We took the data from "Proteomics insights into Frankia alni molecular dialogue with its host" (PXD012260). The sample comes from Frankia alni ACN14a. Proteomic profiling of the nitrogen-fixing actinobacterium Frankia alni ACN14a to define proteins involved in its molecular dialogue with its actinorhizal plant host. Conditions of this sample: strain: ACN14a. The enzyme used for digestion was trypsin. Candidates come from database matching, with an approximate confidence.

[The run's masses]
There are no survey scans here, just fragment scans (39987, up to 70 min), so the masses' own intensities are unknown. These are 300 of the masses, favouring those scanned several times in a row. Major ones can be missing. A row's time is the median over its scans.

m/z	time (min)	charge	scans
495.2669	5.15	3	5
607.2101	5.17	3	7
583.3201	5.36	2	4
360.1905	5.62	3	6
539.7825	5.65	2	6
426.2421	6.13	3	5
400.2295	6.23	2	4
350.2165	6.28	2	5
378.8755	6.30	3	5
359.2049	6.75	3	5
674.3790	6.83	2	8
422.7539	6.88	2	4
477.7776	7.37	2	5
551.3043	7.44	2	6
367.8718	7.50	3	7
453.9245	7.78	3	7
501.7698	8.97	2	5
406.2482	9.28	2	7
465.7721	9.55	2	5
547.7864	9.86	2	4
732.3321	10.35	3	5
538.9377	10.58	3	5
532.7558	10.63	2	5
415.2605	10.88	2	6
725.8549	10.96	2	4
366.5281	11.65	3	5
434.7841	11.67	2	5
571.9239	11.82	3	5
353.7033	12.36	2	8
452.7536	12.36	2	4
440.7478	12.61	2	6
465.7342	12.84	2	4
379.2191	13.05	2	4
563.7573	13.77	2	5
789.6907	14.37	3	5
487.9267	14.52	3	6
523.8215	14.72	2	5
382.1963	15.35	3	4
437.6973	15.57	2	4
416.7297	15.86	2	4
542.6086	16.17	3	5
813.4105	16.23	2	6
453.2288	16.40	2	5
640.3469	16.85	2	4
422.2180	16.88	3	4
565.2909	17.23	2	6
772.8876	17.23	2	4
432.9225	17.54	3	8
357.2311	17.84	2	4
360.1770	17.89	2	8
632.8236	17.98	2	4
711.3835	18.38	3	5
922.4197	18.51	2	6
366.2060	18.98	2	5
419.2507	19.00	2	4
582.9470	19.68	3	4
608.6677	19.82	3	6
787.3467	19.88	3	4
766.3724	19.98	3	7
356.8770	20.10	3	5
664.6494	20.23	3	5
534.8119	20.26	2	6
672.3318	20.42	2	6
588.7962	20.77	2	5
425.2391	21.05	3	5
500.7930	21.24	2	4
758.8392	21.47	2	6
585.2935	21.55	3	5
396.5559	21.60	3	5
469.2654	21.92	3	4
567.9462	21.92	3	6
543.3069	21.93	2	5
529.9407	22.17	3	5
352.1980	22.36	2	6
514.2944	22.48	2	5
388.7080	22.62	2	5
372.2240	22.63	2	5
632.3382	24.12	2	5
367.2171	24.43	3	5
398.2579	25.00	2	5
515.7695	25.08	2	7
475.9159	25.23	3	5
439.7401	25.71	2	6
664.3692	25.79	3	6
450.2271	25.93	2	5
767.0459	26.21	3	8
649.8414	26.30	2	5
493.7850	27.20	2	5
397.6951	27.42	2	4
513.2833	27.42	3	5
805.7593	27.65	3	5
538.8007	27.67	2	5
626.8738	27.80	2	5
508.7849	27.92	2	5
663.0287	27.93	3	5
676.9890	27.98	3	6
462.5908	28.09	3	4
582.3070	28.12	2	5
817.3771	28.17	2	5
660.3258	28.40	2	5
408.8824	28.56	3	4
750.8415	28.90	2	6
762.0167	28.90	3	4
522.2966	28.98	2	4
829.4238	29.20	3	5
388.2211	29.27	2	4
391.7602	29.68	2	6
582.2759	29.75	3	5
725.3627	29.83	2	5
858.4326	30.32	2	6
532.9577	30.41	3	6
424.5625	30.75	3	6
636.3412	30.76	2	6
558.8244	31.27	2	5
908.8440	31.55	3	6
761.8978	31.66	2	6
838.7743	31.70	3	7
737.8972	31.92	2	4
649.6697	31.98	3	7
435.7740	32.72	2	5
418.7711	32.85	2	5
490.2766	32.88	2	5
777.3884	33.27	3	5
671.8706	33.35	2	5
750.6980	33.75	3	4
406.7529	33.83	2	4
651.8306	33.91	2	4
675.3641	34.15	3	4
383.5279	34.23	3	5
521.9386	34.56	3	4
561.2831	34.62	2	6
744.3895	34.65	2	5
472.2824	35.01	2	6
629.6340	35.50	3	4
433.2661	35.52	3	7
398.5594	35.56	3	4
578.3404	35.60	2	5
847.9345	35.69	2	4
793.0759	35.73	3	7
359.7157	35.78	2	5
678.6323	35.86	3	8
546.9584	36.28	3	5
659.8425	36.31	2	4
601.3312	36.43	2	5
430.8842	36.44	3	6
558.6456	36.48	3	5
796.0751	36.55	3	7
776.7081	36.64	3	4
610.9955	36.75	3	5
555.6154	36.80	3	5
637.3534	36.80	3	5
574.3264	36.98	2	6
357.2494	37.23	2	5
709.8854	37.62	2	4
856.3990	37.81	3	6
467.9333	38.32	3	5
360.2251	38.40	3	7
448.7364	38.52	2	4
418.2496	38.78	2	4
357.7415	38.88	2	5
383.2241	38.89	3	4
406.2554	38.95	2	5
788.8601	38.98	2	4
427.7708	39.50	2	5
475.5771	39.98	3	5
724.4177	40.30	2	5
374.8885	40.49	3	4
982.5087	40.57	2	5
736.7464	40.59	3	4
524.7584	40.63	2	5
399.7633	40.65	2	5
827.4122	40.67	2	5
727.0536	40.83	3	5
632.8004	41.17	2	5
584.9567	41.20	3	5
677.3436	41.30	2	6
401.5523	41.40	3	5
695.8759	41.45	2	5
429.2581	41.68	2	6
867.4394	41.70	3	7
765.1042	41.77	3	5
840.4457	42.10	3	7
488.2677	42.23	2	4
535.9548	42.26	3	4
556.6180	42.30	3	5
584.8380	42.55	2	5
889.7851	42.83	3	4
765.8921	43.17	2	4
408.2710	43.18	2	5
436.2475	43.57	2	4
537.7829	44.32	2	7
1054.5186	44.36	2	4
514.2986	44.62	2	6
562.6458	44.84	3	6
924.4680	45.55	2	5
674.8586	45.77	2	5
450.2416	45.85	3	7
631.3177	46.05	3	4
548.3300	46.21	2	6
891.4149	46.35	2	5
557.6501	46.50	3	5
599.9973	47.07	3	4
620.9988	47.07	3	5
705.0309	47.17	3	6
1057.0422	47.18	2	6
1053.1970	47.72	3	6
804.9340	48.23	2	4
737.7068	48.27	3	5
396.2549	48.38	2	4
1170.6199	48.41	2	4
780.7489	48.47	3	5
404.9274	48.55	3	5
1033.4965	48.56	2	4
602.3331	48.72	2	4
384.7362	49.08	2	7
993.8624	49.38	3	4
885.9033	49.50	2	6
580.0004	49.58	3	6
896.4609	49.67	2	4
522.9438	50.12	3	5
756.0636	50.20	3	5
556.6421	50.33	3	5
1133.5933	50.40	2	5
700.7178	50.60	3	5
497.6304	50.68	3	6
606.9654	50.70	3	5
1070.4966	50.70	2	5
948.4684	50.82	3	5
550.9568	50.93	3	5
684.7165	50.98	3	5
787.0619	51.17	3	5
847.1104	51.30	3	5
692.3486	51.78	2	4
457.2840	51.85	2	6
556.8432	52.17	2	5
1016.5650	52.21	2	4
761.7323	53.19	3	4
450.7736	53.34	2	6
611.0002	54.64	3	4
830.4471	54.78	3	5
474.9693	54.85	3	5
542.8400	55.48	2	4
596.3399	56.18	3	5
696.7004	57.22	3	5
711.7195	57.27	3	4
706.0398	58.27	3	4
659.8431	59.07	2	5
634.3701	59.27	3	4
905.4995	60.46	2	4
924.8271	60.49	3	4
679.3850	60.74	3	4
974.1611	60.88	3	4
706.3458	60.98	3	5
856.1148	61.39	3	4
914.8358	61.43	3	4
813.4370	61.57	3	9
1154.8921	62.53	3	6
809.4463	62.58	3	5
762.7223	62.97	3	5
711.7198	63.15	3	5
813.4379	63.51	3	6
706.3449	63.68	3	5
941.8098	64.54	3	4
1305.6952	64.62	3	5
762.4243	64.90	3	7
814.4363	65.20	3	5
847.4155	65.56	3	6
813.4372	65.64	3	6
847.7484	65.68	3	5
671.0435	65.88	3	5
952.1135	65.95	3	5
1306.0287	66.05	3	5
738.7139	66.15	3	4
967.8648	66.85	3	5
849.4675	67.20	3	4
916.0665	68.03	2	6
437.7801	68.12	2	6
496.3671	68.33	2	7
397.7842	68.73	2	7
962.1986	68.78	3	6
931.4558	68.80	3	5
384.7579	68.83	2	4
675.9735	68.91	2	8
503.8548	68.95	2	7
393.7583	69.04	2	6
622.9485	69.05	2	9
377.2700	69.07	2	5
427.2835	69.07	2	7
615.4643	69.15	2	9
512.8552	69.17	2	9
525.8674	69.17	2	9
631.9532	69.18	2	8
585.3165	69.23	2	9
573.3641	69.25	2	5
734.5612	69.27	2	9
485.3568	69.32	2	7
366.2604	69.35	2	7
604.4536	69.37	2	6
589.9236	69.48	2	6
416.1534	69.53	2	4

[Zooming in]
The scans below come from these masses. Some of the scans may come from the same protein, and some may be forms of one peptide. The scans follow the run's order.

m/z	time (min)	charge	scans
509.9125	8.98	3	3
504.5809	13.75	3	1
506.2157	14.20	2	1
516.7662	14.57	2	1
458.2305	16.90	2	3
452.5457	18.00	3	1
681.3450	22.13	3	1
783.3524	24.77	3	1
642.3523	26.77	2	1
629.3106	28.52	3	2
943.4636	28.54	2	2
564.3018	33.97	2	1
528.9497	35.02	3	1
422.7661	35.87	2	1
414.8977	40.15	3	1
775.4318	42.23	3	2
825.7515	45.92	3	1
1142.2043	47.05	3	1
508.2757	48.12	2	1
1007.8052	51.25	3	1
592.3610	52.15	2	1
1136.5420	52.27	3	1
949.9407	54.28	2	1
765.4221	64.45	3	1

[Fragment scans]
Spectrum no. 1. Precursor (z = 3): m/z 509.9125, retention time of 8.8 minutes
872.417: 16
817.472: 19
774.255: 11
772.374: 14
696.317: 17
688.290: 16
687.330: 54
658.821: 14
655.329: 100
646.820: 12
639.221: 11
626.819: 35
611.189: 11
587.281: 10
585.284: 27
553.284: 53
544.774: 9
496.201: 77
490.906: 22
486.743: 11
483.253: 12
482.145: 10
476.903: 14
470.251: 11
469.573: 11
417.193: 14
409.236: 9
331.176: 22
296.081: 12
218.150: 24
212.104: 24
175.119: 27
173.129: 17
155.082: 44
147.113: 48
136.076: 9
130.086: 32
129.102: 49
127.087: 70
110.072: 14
Annotation: y1+ at 175.119; y8++ at 483.253; y10++ at 585.284; y11++ at 658.821; y12++ at 687.330; y13+++ at 490.906; b2+ at 155.082; b3+ at 212.104; y10-CH4SO++ at 553.284; y11-CH4SO++ at 626.819; y12-CH4SO++ at 655.329; a2+ at 127.087; imm. H at 110.072
Potential peptides:
* GPGFGM[Oxidation]SVSHSHRR (90%)
From: Large ribosomal subunit protein bL28 (rpmB, Q0RDM4)

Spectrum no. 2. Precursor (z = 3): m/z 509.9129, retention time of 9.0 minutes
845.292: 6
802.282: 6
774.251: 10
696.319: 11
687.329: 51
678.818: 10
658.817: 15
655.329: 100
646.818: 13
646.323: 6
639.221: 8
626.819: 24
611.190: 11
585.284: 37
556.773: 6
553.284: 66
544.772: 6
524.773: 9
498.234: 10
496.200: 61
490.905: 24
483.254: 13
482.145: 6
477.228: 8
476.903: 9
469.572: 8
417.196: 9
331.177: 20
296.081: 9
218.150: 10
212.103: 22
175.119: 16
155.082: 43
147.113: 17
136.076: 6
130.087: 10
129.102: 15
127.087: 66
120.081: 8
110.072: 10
The same precursor as scan 1 and at about the same time. Recurring here: scan 1's b2+, b3+, y1+, y8++, y10++, y11++, y12++ and y13+++.
Annotation: y1+ at 175.119; y8++ at 483.254; y9++ at 556.773; y10++ at 585.284; y11++ at 658.817; y12++ at 687.329; y13+++ at 490.905; b2+ at 155.082; b3+ at 212.103; y9-CH4SO++ at 524.773; y10-CH4SO++ at 553.284; y11-CH4SO++ at 626.819; y12-CH4SO++ at 655.329; y12-NH3++ at 678.818; a2+ at 127.087; imm. H at 110.072; imm. F at 120.081
Potential peptides:
* GPGFGM[Oxidation]SVSHSHRR (90%)
From: Large ribosomal subunit protein bL28 (rpmB, Q0RDM4)

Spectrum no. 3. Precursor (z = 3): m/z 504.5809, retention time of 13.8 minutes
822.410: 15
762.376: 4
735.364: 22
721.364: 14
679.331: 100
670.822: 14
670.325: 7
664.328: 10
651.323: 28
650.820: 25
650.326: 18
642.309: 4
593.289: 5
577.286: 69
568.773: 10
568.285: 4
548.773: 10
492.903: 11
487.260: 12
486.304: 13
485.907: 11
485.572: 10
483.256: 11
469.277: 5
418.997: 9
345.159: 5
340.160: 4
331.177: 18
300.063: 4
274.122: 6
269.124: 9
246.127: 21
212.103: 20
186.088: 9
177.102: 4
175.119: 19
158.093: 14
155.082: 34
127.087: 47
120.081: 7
Against scan 1, this peptide measures about 15.99 Da lighter. The peaks in common include that scan's b2+, b3+, y1+ and y8++. Moved by the same mass, divided by the ion's charge: that scan's y10++ to 577.286, y11++ to 650.820, y12++ to 679.331, y13+++ to 485.572.
Annotation: y1+ at 175.119; y8++ at 483.256; y9++ at 548.773; y10++ at 577.286; y11++ at 650.820; y12++ at 679.331; y13+++ at 485.572; b2+ at 155.082; b3+ at 212.103; y1-NH3+ at 158.093; y6-NH3+ at 762.376; y10-H2O++ at 568.285; y10-NH3++ at 568.773; y11-NH3++ at 642.309; y12-H2O++ at 670.325; y12-NH3++ at 670.822; a2+ at 127.087; imm. F at 120.081; y13+++ isotope at 485.907; y11++ isotope at 651.323
Potential peptides:
* GPGFGMSVSHSHRR (90%)
From: Large ribosomal subunit protein bL28 (rpmB, Q0RDM4)
Looks chimeric with: NATAYGASPR, 2+, precursor 504.25. Ions: b2+ at 186.088; y5+ at 487.260; y6+ at 650.326; y7+ at 721.364; y8+ at 822.410

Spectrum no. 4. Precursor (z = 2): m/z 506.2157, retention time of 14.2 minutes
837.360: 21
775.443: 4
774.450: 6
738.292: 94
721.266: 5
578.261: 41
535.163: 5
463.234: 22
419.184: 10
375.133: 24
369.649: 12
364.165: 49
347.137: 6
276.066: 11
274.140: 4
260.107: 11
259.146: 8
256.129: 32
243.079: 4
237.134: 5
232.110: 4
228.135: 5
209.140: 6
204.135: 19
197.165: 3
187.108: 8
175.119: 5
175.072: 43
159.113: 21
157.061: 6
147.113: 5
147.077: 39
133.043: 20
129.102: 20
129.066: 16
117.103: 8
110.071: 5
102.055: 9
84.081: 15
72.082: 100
Annotation: y1+ at 147.113; y2+ at 204.135; y3+ at 364.165; y4+ at 463.234; y5+ at 578.261; y6+ at 738.292; y6++ at 369.649; y7+ at 837.360; y7++ at 419.184; b2+ at 175.072; b3+ at 274.140; y1-H2O+ at 129.102; y2-NH3+ at 187.108; y3-NH3+ at 347.137; y6-NH3+ at 721.266; b2-H2O+ at 157.061; b3-H2O+ at 256.129; a2+ at 147.077; internal-VC[Carbamidomethyl]-CO at 232.110; internal-VC[Carbamidomethyl] at 260.107; internal-C[Carbamidomethyl]D at 276.066; internal-VC[Carbamidomethyl]D at 375.133; internal-C[Carbamidomethyl]DVC[Carbamidomethyl] at 535.163; imm. V at 72.082; imm. K-NH3 at 84.081; imm. C(cam) at 133.043
Potential peptides:
* SSVC[Carbamidomethyl]DVC[Carbamidomethyl]GK (99%)
From: Large ribosomal subunit protein bL28 (rpmB, Q0RDM4)

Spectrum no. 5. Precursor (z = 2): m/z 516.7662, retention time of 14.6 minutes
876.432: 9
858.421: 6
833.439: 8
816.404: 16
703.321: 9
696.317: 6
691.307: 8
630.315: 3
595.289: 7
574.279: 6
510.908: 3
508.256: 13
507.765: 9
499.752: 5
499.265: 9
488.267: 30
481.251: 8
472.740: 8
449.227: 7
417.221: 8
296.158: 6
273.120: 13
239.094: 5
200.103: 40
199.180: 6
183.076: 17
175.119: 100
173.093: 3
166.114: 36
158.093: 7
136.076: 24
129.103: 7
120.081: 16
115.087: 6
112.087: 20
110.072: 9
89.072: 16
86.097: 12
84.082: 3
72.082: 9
Annotation: y1+ at 175.119; y4++ at 296.158; y6+ at 833.439; y6++ at 417.221; y7++ at 481.251; b2+ at 200.103; b7+ at 858.421; y1-NH3+ at 158.093; y4-NH3+ at 574.279; y5-NH3+ at 703.321; y6-NH3+ at 816.404; y7-NH3++ at 472.740; b2-NH3+ at 183.076; p-H2O++ at 507.765; p-NH3++ at 508.256; imm. L/I at 86.097; imm. R-NH3 at 112.087
Potential peptides:
* AQLEEMRR (99%)
From: Bacterial proteasome activator (FRAAL6599, Q0RBG4)

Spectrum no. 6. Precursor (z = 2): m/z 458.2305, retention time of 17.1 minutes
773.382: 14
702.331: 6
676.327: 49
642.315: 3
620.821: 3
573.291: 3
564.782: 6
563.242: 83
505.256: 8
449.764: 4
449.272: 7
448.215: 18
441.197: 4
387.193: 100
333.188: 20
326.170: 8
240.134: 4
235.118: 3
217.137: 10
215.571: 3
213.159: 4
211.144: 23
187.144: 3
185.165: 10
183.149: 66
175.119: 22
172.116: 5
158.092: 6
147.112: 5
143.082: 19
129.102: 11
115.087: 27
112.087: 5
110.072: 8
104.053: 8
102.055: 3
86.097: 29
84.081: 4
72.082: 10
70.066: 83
Annotation: y1+ at 175.119; y3+ at 333.188; y4+ at 448.215; y5+ at 563.242; y6+ at 676.327; y7+ at 773.382; y7++ at 387.193; b2+ at 143.082; b3+ at 240.134; y1-NH3+ at 158.092; a2+ at 115.087; internal-PL-CO at 183.149; internal-PL at 211.144; internal-PLD at 326.170; internal-PLDD at 441.197; imm. P at 70.066; imm. L/I at 86.097; imm. R-NH3 at 112.087
Potential peptides:
* AAPLDDASR (99%)
From: Bacterial proteasome activator (FRAAL6599, Q0RBG4)

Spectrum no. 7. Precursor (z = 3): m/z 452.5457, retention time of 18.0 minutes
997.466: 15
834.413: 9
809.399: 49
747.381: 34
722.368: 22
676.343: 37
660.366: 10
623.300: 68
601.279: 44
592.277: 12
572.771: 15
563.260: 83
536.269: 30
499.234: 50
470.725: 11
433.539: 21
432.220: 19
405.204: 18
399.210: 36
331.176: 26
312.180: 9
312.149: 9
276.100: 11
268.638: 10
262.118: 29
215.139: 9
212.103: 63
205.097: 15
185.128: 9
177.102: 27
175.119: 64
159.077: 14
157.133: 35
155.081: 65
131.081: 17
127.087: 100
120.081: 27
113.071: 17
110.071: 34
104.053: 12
Compared with scan 3, the neutral mass is about 156.11 Da lighter. Shared peaks include scan 3's b2+, b3+ and y1+. Moved by the same mass, divided by the ion's charge: that scan's y8++ to 405.204 (y7++ here), y9++ to 470.725 (y8++ here), y10++ to 499.234 (y9++ here), y11++ to 572.771 (y10++ here), y12++ to 601.279 (y11++ here).
Annotation: y1+ at 175.119; y2+ at 312.180; y3+ at 399.210; y4+ at 536.269; y4++ at 268.638; y5+ at 623.300; y6+ at 722.368; y7+ at 809.399; y7++ at 405.204; y8++ at 470.725; y9+ at 997.466; y9++ at 499.234; y10++ at 572.771; y11++ at 601.279; y12+++ at 433.539; b2+ at 155.081; b3+ at 212.103; y11-H2O++ at 592.277; a2+ at 127.087; internal-GF-CO at 177.102; internal-GF at 205.097; internal-GFG at 262.118; internal-GMS at 276.100; imm. M at 104.053; imm. H at 110.071; imm. F at 120.081
Potential peptides:
* GPGFGMSVSHSHR (99%)
From: Large ribosomal subunit protein bL28 (rpmB, Q0RDM4)
Looks chimeric with: ASAIMQER, 2+, precursor 453.23. Ions: b2+ at 159.077; y3+ at 432.220; y4+ at 563.260; y5+ at 676.343; y6+ at 747.381; y7+ at 834.413

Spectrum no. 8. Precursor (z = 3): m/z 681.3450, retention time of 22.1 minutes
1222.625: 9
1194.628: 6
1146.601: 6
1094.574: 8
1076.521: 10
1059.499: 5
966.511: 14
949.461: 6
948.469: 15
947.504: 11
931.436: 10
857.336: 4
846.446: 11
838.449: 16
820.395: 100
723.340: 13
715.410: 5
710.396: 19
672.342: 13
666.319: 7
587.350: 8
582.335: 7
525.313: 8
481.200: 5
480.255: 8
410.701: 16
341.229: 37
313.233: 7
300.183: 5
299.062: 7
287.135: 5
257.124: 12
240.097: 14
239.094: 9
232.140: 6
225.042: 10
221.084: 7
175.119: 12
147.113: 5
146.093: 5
Annotation: y1+ at 175.119; y2+ at 232.140; y4+ at 480.255; y6+ at 666.319; y7+ at 723.340; y8+ at 820.395; y8++ at 410.701; y10+ at 1076.521; b3+ at 341.229; b5+ at 525.313; b6+ at 582.335; b7+ at 710.396; b8+ at 838.449; b9+ at 966.511; b10+ at 1094.574; b11+ at 1222.625; y9-NH3+ at 931.436; a3+ at 313.233; a11+ at 1194.628; internal-QQ at 257.124
Potential peptides:
* RALPSGQQQQQPGGETFGR (99%)
From: Bacterial proteasome activator (FRAAL6599, Q0RBG4)
Looks chimeric with: QSAQTMQGQLAAK, 2+, precursor 681.35. Ions: y1+ at 147.113; b3+ at 287.135; y6+ at 587.350; y7+ at 715.410; y8+ at 846.446

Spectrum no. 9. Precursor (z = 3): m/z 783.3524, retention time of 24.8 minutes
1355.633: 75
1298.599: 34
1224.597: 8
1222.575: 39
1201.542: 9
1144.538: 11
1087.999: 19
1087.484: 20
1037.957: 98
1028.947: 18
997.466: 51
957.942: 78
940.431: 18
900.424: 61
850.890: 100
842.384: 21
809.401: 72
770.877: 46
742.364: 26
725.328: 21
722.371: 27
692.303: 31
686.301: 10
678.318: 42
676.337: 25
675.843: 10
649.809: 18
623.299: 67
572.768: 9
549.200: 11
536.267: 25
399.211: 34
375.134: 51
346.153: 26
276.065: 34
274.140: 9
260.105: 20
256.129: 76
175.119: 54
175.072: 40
Against scan 7, this peptide measures about 992.42 Da heavier. Recurring here: that scan's y1+, y3+, y4+, y5+, y6+, y7+, y9+ and y10++.
Annotation: y1+ at 175.119; y3+ at 399.211; y4+ at 536.267; y5+ at 623.299; y6+ at 722.371; y7+ at 809.401; y8+ at 940.431; y9+ at 997.466; y10+ at 1144.538; y10++ at 572.768; y11+ at 1201.542; y12+ at 1298.599; y12++ at 649.809; y13+ at 1355.633; y13++ at 678.318; y14++ at 742.364; y15++ at 770.877; y16++ at 850.890; y17++ at 900.424; y18++ at 957.942; y19++ at 1037.957; y19+++ at 692.303; y20+++ at 725.328; b2+ at 175.072; b3+ at 274.140; b5+ at 549.200; y16-NH3++ at 842.384; y19-H2O++ at 1028.947; b3-H2O+ at 256.129; internal-VC[Carbamidomethyl] at 260.105; internal-C[Carbamidomethyl]D at 276.065; internal-C[Carbamidomethyl]GK at 346.153; internal-VC[Carbamidomethyl]D at 375.134
Potential peptides:
* SSVC[Carbamidomethyl]DVC[Carbamidomethyl]GKGPGFGMSVSHSHR (99%)
From: Large ribosomal subunit protein bL28 (rpmB, Q0RDM4)

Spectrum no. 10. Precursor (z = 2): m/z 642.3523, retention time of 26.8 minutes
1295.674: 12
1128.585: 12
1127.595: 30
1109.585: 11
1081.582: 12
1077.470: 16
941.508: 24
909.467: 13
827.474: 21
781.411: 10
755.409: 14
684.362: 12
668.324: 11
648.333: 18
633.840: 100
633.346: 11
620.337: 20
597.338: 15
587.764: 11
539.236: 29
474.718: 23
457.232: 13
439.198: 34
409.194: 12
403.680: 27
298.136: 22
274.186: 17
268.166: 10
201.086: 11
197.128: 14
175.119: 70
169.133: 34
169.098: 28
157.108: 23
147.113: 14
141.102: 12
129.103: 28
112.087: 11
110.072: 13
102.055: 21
Annotation: y1+ at 175.119; y2+ at 274.186; y7+ at 827.474; y8+ at 941.508; y9+ at 1127.595; b3+ at 457.232; b5+ at 668.324; b6+ at 781.411; b7+ at 909.467; b9+ at 1109.585; y1-H2O+ at 157.108; p-H2O++ at 633.346; p-NH3++ at 633.840; imm. R-NH3 at 112.087
Potential peptides:
* RWNPNIQTVR (99%)
From: Large ribosomal subunit protein bL28 (rpmB, Q0RDM4)

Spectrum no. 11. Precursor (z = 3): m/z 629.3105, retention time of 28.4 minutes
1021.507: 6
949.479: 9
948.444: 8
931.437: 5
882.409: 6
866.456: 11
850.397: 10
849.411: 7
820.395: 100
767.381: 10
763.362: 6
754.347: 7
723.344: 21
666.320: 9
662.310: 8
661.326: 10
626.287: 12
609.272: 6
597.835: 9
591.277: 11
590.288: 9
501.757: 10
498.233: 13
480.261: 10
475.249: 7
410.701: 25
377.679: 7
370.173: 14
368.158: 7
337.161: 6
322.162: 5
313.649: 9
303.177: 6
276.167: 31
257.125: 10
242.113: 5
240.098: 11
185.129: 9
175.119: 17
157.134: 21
Compared with scan 8, this peptide measures about 156.10 Da lighter. Recurring here: scan 8's y1+, y4+, y6+, y7+, y8+ and y8++. Moved by the same mass: scan 8's b3+ to 185.129 (b2+ here).
Annotation: y1+ at 175.119; y4+ at 480.261; y6+ at 666.320; y7+ at 723.344; y8+ at 820.395; y8++ at 410.701; y9+ at 948.444; b2+ at 185.129; a2+ at 157.134; internal-PSG at 242.113; internal-QQ at 257.125; internal-PSGQ at 370.173; internal-PSGQQ at 498.233; internal-PSGQQQ at 626.287
Potential peptides:
* ALPSGQQQQQPGGETFGR (90%)
From: Bacterial proteasome activator (FRAAL6599, Q0RBG4)

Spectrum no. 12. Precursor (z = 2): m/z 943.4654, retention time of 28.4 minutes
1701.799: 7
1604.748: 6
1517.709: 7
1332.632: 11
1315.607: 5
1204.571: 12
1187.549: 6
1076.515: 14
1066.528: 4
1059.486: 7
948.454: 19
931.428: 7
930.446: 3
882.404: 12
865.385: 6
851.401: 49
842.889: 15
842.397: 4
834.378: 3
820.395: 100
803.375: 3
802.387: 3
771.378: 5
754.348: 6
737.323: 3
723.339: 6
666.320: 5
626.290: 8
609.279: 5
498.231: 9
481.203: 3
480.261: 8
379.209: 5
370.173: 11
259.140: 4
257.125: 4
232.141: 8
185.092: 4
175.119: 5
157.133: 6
The same neutral mass as scan 11, in a different charge state and at about the same time. Shared peaks include that scan's y1+, y4+, y6+, y7+, y8+ and y9+.
Annotation: y1+ at 175.119; y2+ at 232.141; y3+ at 379.209; y4+ at 480.261; y6+ at 666.320; y7+ at 723.339; y8+ at 820.395; y9+ at 948.454; y10+ at 1076.515; y11+ at 1204.571; y12+ at 1332.632; y14+ at 1517.709; y15+ at 1604.748; y16+ at 1701.799; y16++ at 851.401; b10+ at 1066.528; y8-H2O+ at 802.387; y8-NH3+ at 803.375; y9-H2O+ at 930.446; y9-NH3+ at 931.428; y10-NH3+ at 1059.486; y11-NH3+ at 1187.549; y12-NH3+ at 1315.607; y16-H2O++ at 842.397; y16-NH3++ at 842.889; a2+ at 157.133; internal-PS at 185.092; internal-QQ at 257.125; internal-PSGQ at 370.173; internal-PSGQQ at 498.231; internal-PSGQQQ at 626.290
Potential peptides:
* ALPSGQQQQQPGGETFGR (99%)
From: Bacterial proteasome activator (FRAAL6599, Q0RBG4)

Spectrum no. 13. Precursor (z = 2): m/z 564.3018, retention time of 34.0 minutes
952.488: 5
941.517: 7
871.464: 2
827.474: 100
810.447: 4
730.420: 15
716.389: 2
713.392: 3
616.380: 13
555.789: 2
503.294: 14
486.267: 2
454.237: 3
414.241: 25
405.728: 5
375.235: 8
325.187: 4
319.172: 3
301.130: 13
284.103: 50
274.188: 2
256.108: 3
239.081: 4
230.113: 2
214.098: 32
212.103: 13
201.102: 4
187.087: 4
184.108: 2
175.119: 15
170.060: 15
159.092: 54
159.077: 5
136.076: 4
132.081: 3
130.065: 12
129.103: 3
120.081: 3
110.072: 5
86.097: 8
Relative to scan 10, this peptide measures about 156.10 Da lighter. Recurring here: that scan's y1+, y2+, y7+ and y8+. Moved by the same mass: scan 10's b3+ to 301.130 (b2+ here).
Annotation: y1+ at 175.119; y2+ at 274.188; y3+ at 375.235; y4+ at 503.294; y5+ at 616.380; y6+ at 730.420; y7+ at 827.474; y7++ at 414.241; y8+ at 941.517; b2+ at 301.130; y4-NH3+ at 486.267; y6-NH3+ at 713.392; y7-NH3+ at 810.447; y7-NH3++ at 405.728; b2-NH3+ at 284.103; p-NH3++ at 555.789; internal-NP-CO at 184.108; internal-NP at 212.103; internal-QT at 230.113; internal-PNI at 325.187; imm. L/I at 86.097; imm. W at 159.092
Potential peptides:
* WNPNIQTVR (99%)
From: Large ribosomal subunit protein bL28 (rpmB, Q0RDM4)

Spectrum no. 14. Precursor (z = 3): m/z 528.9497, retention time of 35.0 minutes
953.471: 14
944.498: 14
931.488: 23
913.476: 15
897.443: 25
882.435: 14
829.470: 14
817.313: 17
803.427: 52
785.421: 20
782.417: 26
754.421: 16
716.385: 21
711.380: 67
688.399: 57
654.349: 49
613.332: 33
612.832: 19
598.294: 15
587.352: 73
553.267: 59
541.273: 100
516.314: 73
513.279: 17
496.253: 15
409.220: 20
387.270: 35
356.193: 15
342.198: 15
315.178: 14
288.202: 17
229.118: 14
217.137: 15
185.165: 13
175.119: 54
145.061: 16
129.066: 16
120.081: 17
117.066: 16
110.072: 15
Annotation: y1+ at 175.119; y2+ at 288.202; y3+ at 387.270; y4+ at 516.314; y5+ at 587.352; y6+ at 688.399; y7+ at 803.427; y9+ at 931.488; b3+ at 315.178; b5+ at 541.273; b7+ at 711.380; b7++ at 356.193; b8+ at 782.417; b9+ at 897.443; y7-H2O+ at 785.421; y9-H2O+ at 913.476; a5+ at 513.279; a8+ at 754.421; internal-GA at 129.066; internal-EV at 229.118
Potential peptides:
* SRAPELGADTAEVLR (99%)
From: Formyl-CoA transferase (FRAAL3596, Q0RJS2)
Looks chimeric with: GSDFSHADLTGSSFR, 3+, precursor 528.57. Ions: b2+ at 145.061; y3+ at 409.220; y4+ at 496.253; b8+ at 817.313; y8+ at 882.435; y9+ at 953.471

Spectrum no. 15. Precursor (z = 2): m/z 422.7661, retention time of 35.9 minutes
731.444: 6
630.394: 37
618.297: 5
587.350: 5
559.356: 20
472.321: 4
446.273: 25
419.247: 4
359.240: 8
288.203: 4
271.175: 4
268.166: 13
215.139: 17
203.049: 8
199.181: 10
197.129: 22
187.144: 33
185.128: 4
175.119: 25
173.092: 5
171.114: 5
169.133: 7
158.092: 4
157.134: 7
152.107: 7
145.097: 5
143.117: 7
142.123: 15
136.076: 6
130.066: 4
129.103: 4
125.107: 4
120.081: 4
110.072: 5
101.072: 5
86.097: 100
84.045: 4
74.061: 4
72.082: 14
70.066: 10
Annotation: y1+ at 175.119; y2+ at 288.203; y3+ at 359.240; y4+ at 446.273; y5+ at 559.356; y6+ at 630.394; y7+ at 731.444; b2+ at 215.139; y1-NH3+ at 158.092; y2-NH3+ at 271.175; b2-H2O+ at 197.129; b3-H2O+ at 268.166; a2+ at 187.144; internal-TA-CO at 145.097; internal-AL-CO at 157.134; internal-TA at 173.092; internal-AL at 185.128; imm. T at 74.061; imm. L/I at 86.097
Potential peptides:
* LTALSAIR (99%)
From: DUF881 domain-containing protein (FRAAL2266, Q0RNH3)

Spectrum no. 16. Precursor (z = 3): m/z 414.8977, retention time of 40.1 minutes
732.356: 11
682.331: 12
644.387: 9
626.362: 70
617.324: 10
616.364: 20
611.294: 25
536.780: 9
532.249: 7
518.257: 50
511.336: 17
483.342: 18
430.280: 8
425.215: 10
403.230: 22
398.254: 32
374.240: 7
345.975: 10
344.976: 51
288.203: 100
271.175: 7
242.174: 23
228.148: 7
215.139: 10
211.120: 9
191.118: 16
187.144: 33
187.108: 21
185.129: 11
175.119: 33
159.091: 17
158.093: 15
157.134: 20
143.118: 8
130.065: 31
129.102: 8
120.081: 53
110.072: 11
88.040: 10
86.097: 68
Annotation: y1+ at 175.119; y2+ at 288.203; y3+ at 403.230; y4+ at 518.257; y5+ at 617.324; y6+ at 732.356; b2+ at 228.148; b4+ at 398.254; b5+ at 511.336; b6+ at 626.362; y1-NH3+ at 158.093; y2-NH3+ at 271.175; b2-NH3+ at 211.120; b4-NH3++ at 191.118; a5+ at 483.342; imm. L/I at 86.097; imm. D at 88.040
Potential peptides:
* ARLGIDVDDLR (99%)
From: Formyl-CoA transferase (FRAAL3596, Q0RJS2)

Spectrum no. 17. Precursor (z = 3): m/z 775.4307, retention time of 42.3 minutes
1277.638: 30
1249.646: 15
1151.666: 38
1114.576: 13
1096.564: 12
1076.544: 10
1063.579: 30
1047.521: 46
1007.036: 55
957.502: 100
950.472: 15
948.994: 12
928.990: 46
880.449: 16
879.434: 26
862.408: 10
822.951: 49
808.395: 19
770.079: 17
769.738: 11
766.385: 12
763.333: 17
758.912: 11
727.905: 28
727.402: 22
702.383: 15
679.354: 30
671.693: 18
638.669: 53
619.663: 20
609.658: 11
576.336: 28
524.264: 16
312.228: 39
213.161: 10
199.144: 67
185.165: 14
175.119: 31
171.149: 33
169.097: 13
Annotation: y1+ at 175.119; y11+ at 1151.666; y11++ at 576.336; y13++ at 702.383; y16++ at 822.951; y18++ at 928.990; y19++ at 957.502; y20++ at 1007.036; y20+++ at 671.693; y21++ at 1063.579; b2+ at 199.144; b3+ at 312.228; y19-NH3++ at 948.994; a2+ at 171.149; internal-PA at 169.097; internal-VI-CO at 185.165; internal-VI at 213.161
Potential peptides:
* VVIVGPDGALHDGPQTVLGRPAR (90%)
From: Bacterial proteasome activator (FRAAL6599, Q0RBG4)

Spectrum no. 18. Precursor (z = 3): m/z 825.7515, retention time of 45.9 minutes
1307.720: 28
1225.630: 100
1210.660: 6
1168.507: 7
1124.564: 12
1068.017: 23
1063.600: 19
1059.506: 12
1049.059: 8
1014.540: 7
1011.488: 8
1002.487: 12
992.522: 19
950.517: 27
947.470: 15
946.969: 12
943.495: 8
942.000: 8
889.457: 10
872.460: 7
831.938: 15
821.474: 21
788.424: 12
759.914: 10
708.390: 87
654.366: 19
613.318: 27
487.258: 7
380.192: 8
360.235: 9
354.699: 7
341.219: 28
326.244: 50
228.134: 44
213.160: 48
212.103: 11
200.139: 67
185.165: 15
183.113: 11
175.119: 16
Annotation: y1+ at 175.119; y3+ at 360.235; y6+ at 708.390; y6++ at 354.699; y7+ at 821.474; y8+ at 950.517; y9+ at 1063.600; y10+ at 1210.660; y11+ at 1307.720; y11++ at 654.366; y13++ at 759.914; y14++ at 788.424; y15++ at 831.938; y16++ at 889.457; y17++ at 946.969; y19++ at 1068.017; y20++ at 1124.564; b2+ at 228.134; b3+ at 341.219; y18-NH3++ at 1002.487; y19-NH3++ at 1059.506; a2+ at 200.139; internal-PN at 212.103; internal-PFLE at 487.258; y17++ isotope at 947.470
Potential peptides:
* NLLNQDDSGPNPFLEIPNHGKR (99%)
From: Formyl-CoA transferase (FRAAL3596, Q0RJS2)
Looks chimeric with: VLLVPNAANNAEVVAR, 2+, precursor 825.47. Ions: b2+ at 213.160; b3+ at 326.244; y8+ at 872.460; y9+ at 943.495; y10+ at 1014.540; y12+ at 1225.630

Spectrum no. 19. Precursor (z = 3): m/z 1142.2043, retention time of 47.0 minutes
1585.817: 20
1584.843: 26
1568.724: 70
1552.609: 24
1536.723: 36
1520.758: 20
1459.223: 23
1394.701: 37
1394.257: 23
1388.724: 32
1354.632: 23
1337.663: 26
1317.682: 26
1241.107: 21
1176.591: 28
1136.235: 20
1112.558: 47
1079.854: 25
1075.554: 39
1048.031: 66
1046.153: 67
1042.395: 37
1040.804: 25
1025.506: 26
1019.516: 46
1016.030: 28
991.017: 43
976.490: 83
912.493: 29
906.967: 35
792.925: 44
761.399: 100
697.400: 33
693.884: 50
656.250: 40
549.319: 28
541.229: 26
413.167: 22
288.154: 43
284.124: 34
Annotation: y4+ at 549.319; y6+ at 761.399; y8+ at 976.490; y9+ at 1075.554; y11+ at 1317.682; y12+ at 1388.724; y14+ at 1584.843; y14++ at 792.925; y17++ at 906.967; y19++ at 991.017; y20++ at 1019.516; y21++ at 1048.031; y22++ at 1112.558; y23++ at 1176.591; y24++ at 1241.107; y30++ at 1568.724; y30+++ at 1046.153; b3+ at 288.154; y6-CH4SO+ at 697.400; y8-CH4SO+ at 912.493; y21-CH4SO++ at 1016.030; y30-CH4SO++ at 1536.723; internal-PAD at 284.124; internal-PADE at 413.167; internal-PADEQ at 541.229; internal-PADEQD at 656.250
Potential peptides:
* SVTPADEQDEQEGGPAGGNPVAELVSQPDKVM[Oxidation]R selected as M+1 (90%)
From: Bacterial proteasome activator (FRAAL6599, Q0RBG4)

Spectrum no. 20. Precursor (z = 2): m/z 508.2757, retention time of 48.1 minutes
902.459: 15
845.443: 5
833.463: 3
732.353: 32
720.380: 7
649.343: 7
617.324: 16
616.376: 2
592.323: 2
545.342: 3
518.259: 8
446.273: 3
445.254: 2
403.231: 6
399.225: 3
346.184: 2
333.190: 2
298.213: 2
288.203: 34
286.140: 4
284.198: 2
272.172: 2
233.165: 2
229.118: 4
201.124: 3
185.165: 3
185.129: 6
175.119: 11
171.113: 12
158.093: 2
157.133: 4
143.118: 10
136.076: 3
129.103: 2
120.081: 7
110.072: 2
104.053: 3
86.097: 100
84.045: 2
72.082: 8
Against scan 16, this peptide measures about 227.13 Da lighter. Shared peaks include that scan's y1+, y2+, y3+, y4+, y5+ and y6+. Shifted by that mass: that scan's b5+ to 284.198 (b3+ here), b6+ to 399.225 (b4+ here).
Annotation: y1+ at 175.119; y2+ at 288.203; y3+ at 403.231; y4+ at 518.259; y5+ at 617.324; y6+ at 732.353; y7+ at 845.443; y8+ at 902.459; b2+ at 171.113; b3+ at 284.198; b4+ at 399.225; y1-NH3+ at 158.093; a2+ at 143.118; internal-ID-CO at 201.124; internal-ID at 229.118; internal-GID at 286.140; imm. V at 72.082; imm. L/I at 86.097
Potential peptides:
* LGIDVDDLR (99%)
From: Formyl-CoA transferase (FRAAL3596, Q0RJS2)

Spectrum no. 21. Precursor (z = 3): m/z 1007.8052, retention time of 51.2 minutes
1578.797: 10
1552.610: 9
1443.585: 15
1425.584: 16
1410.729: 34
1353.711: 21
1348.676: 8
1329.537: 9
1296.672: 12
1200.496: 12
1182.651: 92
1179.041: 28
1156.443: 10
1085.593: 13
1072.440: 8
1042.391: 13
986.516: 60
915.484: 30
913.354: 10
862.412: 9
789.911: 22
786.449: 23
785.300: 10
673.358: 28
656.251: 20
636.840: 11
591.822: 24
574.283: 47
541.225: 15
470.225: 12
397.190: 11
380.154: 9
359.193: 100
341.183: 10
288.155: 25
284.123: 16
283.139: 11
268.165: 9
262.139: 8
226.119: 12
Annotation: y2+ at 262.139; y3+ at 359.193; y5+ at 574.283; y6+ at 673.358; y7+ at 786.449; y8+ at 915.484; y9+ at 986.516; y10+ at 1085.593; y11+ at 1182.651; y11++ at 591.822; y12+ at 1296.672; y13+ at 1353.711; y14+ at 1410.729; y16+ at 1578.797; y16++ at 789.911; b3+ at 288.155; b10+ at 1072.440; b11+ at 1200.496; b12+ at 1329.537; b14+ at 1443.585; y3-H2O+ at 341.183; y4-NH3+ at 470.225; b14-H2O+ at 1425.584; internal-QP at 226.119; internal-PVA at 268.165; internal-GGPA at 283.139; internal-PAD at 284.123; internal-PADEQ at 541.225; internal-PADEQD at 656.251
Potential peptides:
* SVTPADEQDEQEGGPAGGNPVAELVSQPDK (99%)
From: Bacterial proteasome activator (FRAAL6599, Q0RBG4)

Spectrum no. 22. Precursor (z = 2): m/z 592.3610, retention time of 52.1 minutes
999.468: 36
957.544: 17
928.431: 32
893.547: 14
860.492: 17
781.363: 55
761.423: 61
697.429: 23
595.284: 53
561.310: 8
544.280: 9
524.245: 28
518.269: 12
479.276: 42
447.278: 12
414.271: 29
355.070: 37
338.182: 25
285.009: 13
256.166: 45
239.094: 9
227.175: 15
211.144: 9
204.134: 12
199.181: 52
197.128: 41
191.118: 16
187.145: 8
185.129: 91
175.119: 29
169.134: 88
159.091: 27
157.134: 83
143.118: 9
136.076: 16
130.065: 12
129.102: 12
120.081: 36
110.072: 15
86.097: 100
Annotation: y2+ at 204.134; y4+ at 414.271; y5+ at 561.310; y7+ at 761.423; y8+ at 860.492; y9+ at 957.544; y9++ at 479.276; b2+ at 227.175; y1-H2O+ at 129.102; y5-NH3+ at 544.280; y7-CH4SO+ at 697.429; y9-CH4SO+ at 893.547; y9-CH4SO++ at 447.278; a2+ at 199.181; imm. L/I at 86.097
Potential peptides:
* LIPVSLM[Oxidation]PLGK (99%)
From: Inner membrane component domain-containing protein (FRAAL0785, Q0RSK8)

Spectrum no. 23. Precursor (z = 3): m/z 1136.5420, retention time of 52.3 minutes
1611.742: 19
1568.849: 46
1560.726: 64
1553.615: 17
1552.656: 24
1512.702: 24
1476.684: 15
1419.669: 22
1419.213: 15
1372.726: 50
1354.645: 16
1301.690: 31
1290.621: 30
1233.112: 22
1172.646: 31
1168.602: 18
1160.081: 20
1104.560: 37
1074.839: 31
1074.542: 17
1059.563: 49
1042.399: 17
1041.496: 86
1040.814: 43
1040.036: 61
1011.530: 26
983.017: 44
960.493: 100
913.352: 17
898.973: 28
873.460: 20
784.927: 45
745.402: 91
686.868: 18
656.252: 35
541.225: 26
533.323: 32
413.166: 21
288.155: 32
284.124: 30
Against scan 21, the neutral mass is about 386.21 Da heavier. Shared peaks include that scan's b3+. Shifted by that mass: that scan's y3+ to 745.402 (y6+ here), y5+ to 960.493 (y8+ here), y6+ to 1059.563 (y9+ here), y7+ to 1172.646 (y10+ here), y8+ to 1301.690 (y11+ here).
Annotation: y4+ at 533.323; y6+ at 745.402; y7+ at 873.460; y8+ at 960.493; y9+ at 1059.563; y10+ at 1172.646; y11+ at 1301.690; y12+ at 1372.726; y12++ at 686.868; y14+ at 1568.849; y14++ at 784.927; y17++ at 898.973; y19++ at 983.017; y20++ at 1011.530; y21++ at 1040.036; y22++ at 1104.560; y24++ at 1233.112; y25++ at 1290.621; y26++ at 1354.645; y28++ at 1476.684; y30++ at 1560.726; b3+ at 288.155; y23-NH3++ at 1160.081; internal-PAD at 284.124; internal-PADE at 413.166; internal-PADEQ at 541.225; internal-PADEQD at 656.252
Potential peptides:
* SVTPADEQDEQEGGPAGGNPVAELVSQPDKVMR (99%)
From: Bacterial proteasome activator (FRAAL6599, Q0RBG4)

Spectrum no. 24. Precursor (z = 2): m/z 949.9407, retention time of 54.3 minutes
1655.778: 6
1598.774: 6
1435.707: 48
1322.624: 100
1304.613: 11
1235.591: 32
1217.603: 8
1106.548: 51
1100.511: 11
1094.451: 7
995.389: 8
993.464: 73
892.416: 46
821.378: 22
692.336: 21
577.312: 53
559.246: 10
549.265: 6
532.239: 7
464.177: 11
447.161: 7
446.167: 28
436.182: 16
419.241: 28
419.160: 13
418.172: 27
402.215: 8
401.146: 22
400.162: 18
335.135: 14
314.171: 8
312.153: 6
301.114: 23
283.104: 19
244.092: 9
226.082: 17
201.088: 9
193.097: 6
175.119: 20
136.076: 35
Annotation: y1+ at 175.119; y3+ at 419.241; y5+ at 577.312; y6+ at 692.336; y7+ at 821.378; y8+ at 892.416; y9+ at 993.464; y10+ at 1106.548; y11+ at 1235.591; y12+ at 1322.624; y13+ at 1435.707; y14+ at 1598.774; y15+ at 1655.778; b2+ at 244.092; b3+ at 301.114; b4+ at 464.177; y3-NH3+ at 402.215; y12-H2O+ at 1304.613; b2-H2O+ at 226.082; b3-H2O+ at 283.104; b4-H2O+ at 446.167; b5-H2O+ at 559.246; a4+ at 436.182; internal-AE at 201.088; internal-NGY at 335.135; imm. Y at 136.076
Potential peptides:
* ENGYLSELTAEDGTPFR (99%)
From: Formyl-CoA transferase (FRAAL3596, Q0RJS2)

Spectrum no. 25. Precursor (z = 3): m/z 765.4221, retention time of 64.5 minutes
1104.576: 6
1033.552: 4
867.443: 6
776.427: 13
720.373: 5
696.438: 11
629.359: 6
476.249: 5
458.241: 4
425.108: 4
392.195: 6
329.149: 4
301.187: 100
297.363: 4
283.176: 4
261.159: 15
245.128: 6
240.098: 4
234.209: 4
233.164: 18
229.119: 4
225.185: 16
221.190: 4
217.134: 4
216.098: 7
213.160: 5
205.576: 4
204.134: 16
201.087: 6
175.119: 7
Annotation: no assignments
Potential peptides: no reliable match

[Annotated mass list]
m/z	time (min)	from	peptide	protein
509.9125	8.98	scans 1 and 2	GPGFGM[Oxidation]SVSHSHRR	rpmB
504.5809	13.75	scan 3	GPGFGMSVSHSHRR	rpmB
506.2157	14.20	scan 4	SSVC[Carbamidomethyl]DVC[Carbamidomethyl]GK	rpmB
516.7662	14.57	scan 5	AQLEEMRR	Bacterial proteasome activator (Q0RBG4)
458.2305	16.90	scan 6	AAPLDDASR	Bacterial proteasome activator (Q0RBG4)
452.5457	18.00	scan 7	GPGFGMSVSHSHR	rpmB
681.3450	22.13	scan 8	RALPSGQQQQQPGGETFGR	Bacterial proteasome activator (Q0RBG4)
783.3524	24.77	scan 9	SSVC[Carbamidomethyl]DVC[Carbamidomethyl]GKGPGFGMSVSHSHR	rpmB
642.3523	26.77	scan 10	RWNPNIQTVR	rpmB
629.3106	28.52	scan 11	ALPSGQQQQQPGGETFGR	Bacterial proteasome activator (Q0RBG4)
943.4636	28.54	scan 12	ALPSGQQQQQPGGETFGR	Bacterial proteasome activator (Q0RBG4)
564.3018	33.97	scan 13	WNPNIQTVR	rpmB
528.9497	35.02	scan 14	SRAPELGADTAEVLR	Formyl-CoA transferase (Q0RJS2)
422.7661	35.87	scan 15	LTALSAIR	DUF881 domain-containing protein (Q0RNH3)
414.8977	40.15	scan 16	ARLGIDVDDLR	Formyl-CoA transferase (Q0RJS2)
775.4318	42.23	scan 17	VVIVGPDGALHDGPQTVLGRPAR	Bacterial proteasome activator (Q0RBG4)
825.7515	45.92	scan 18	NLLNQDDSGPNPFLEIPNHGKR	Formyl-CoA transferase (Q0RJS2)
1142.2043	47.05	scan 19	SVTPADEQDEQEGGPAGGNPVAELVSQPDKVM[Oxidation]R selected as M+1	Bacterial proteasome activator (Q0RBG4)
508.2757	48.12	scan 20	LGIDVDDLR	Formyl-CoA transferase (Q0RJS2)
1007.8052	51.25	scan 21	SVTPADEQDEQEGGPAGGNPVAELVSQPDK	Bacterial proteasome activator (Q0RBG4)
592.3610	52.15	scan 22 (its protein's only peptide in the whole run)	LIPVSLM[Oxidation]PLGK	Inner membrane component domain-containing protein (Q0RSK8) (rests on one peptide)
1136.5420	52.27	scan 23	SVTPADEQDEQEGGPAGGNPVAELVSQPDKVMR	Bacterial proteasome activator (Q0RBG4)
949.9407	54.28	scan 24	ENGYLSELTAEDGTPFR	Formyl-CoA transferase (Q0RJS2)
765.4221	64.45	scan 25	not assigned	-

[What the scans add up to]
- Scans 1, 2, 3, 4, 7, 9, 10 and 13: 6 peptides of Large ribosomal subunit protein bL28 (rpmB, Q0RDM4). These scans cover residues 5-27 and 31-40 of its 65 residues.
- Scans 5, 6, 8, 11, 12, 17, 19, 21 and 23: 7 peptides of Bacterial proteasome activator (FRAAL6599, Q0RBG4). These scans cover residues 9-64, 78-86 and 161-187 of its 191 residues.
- Scans 14, 16, 18, 20 and 24: 5 peptides of Formyl-CoA transferase (FRAAL3596, Q0RJS2). These scans cover residues 57-78, 113-123, 343-359 and 376-390 of its 409 residues.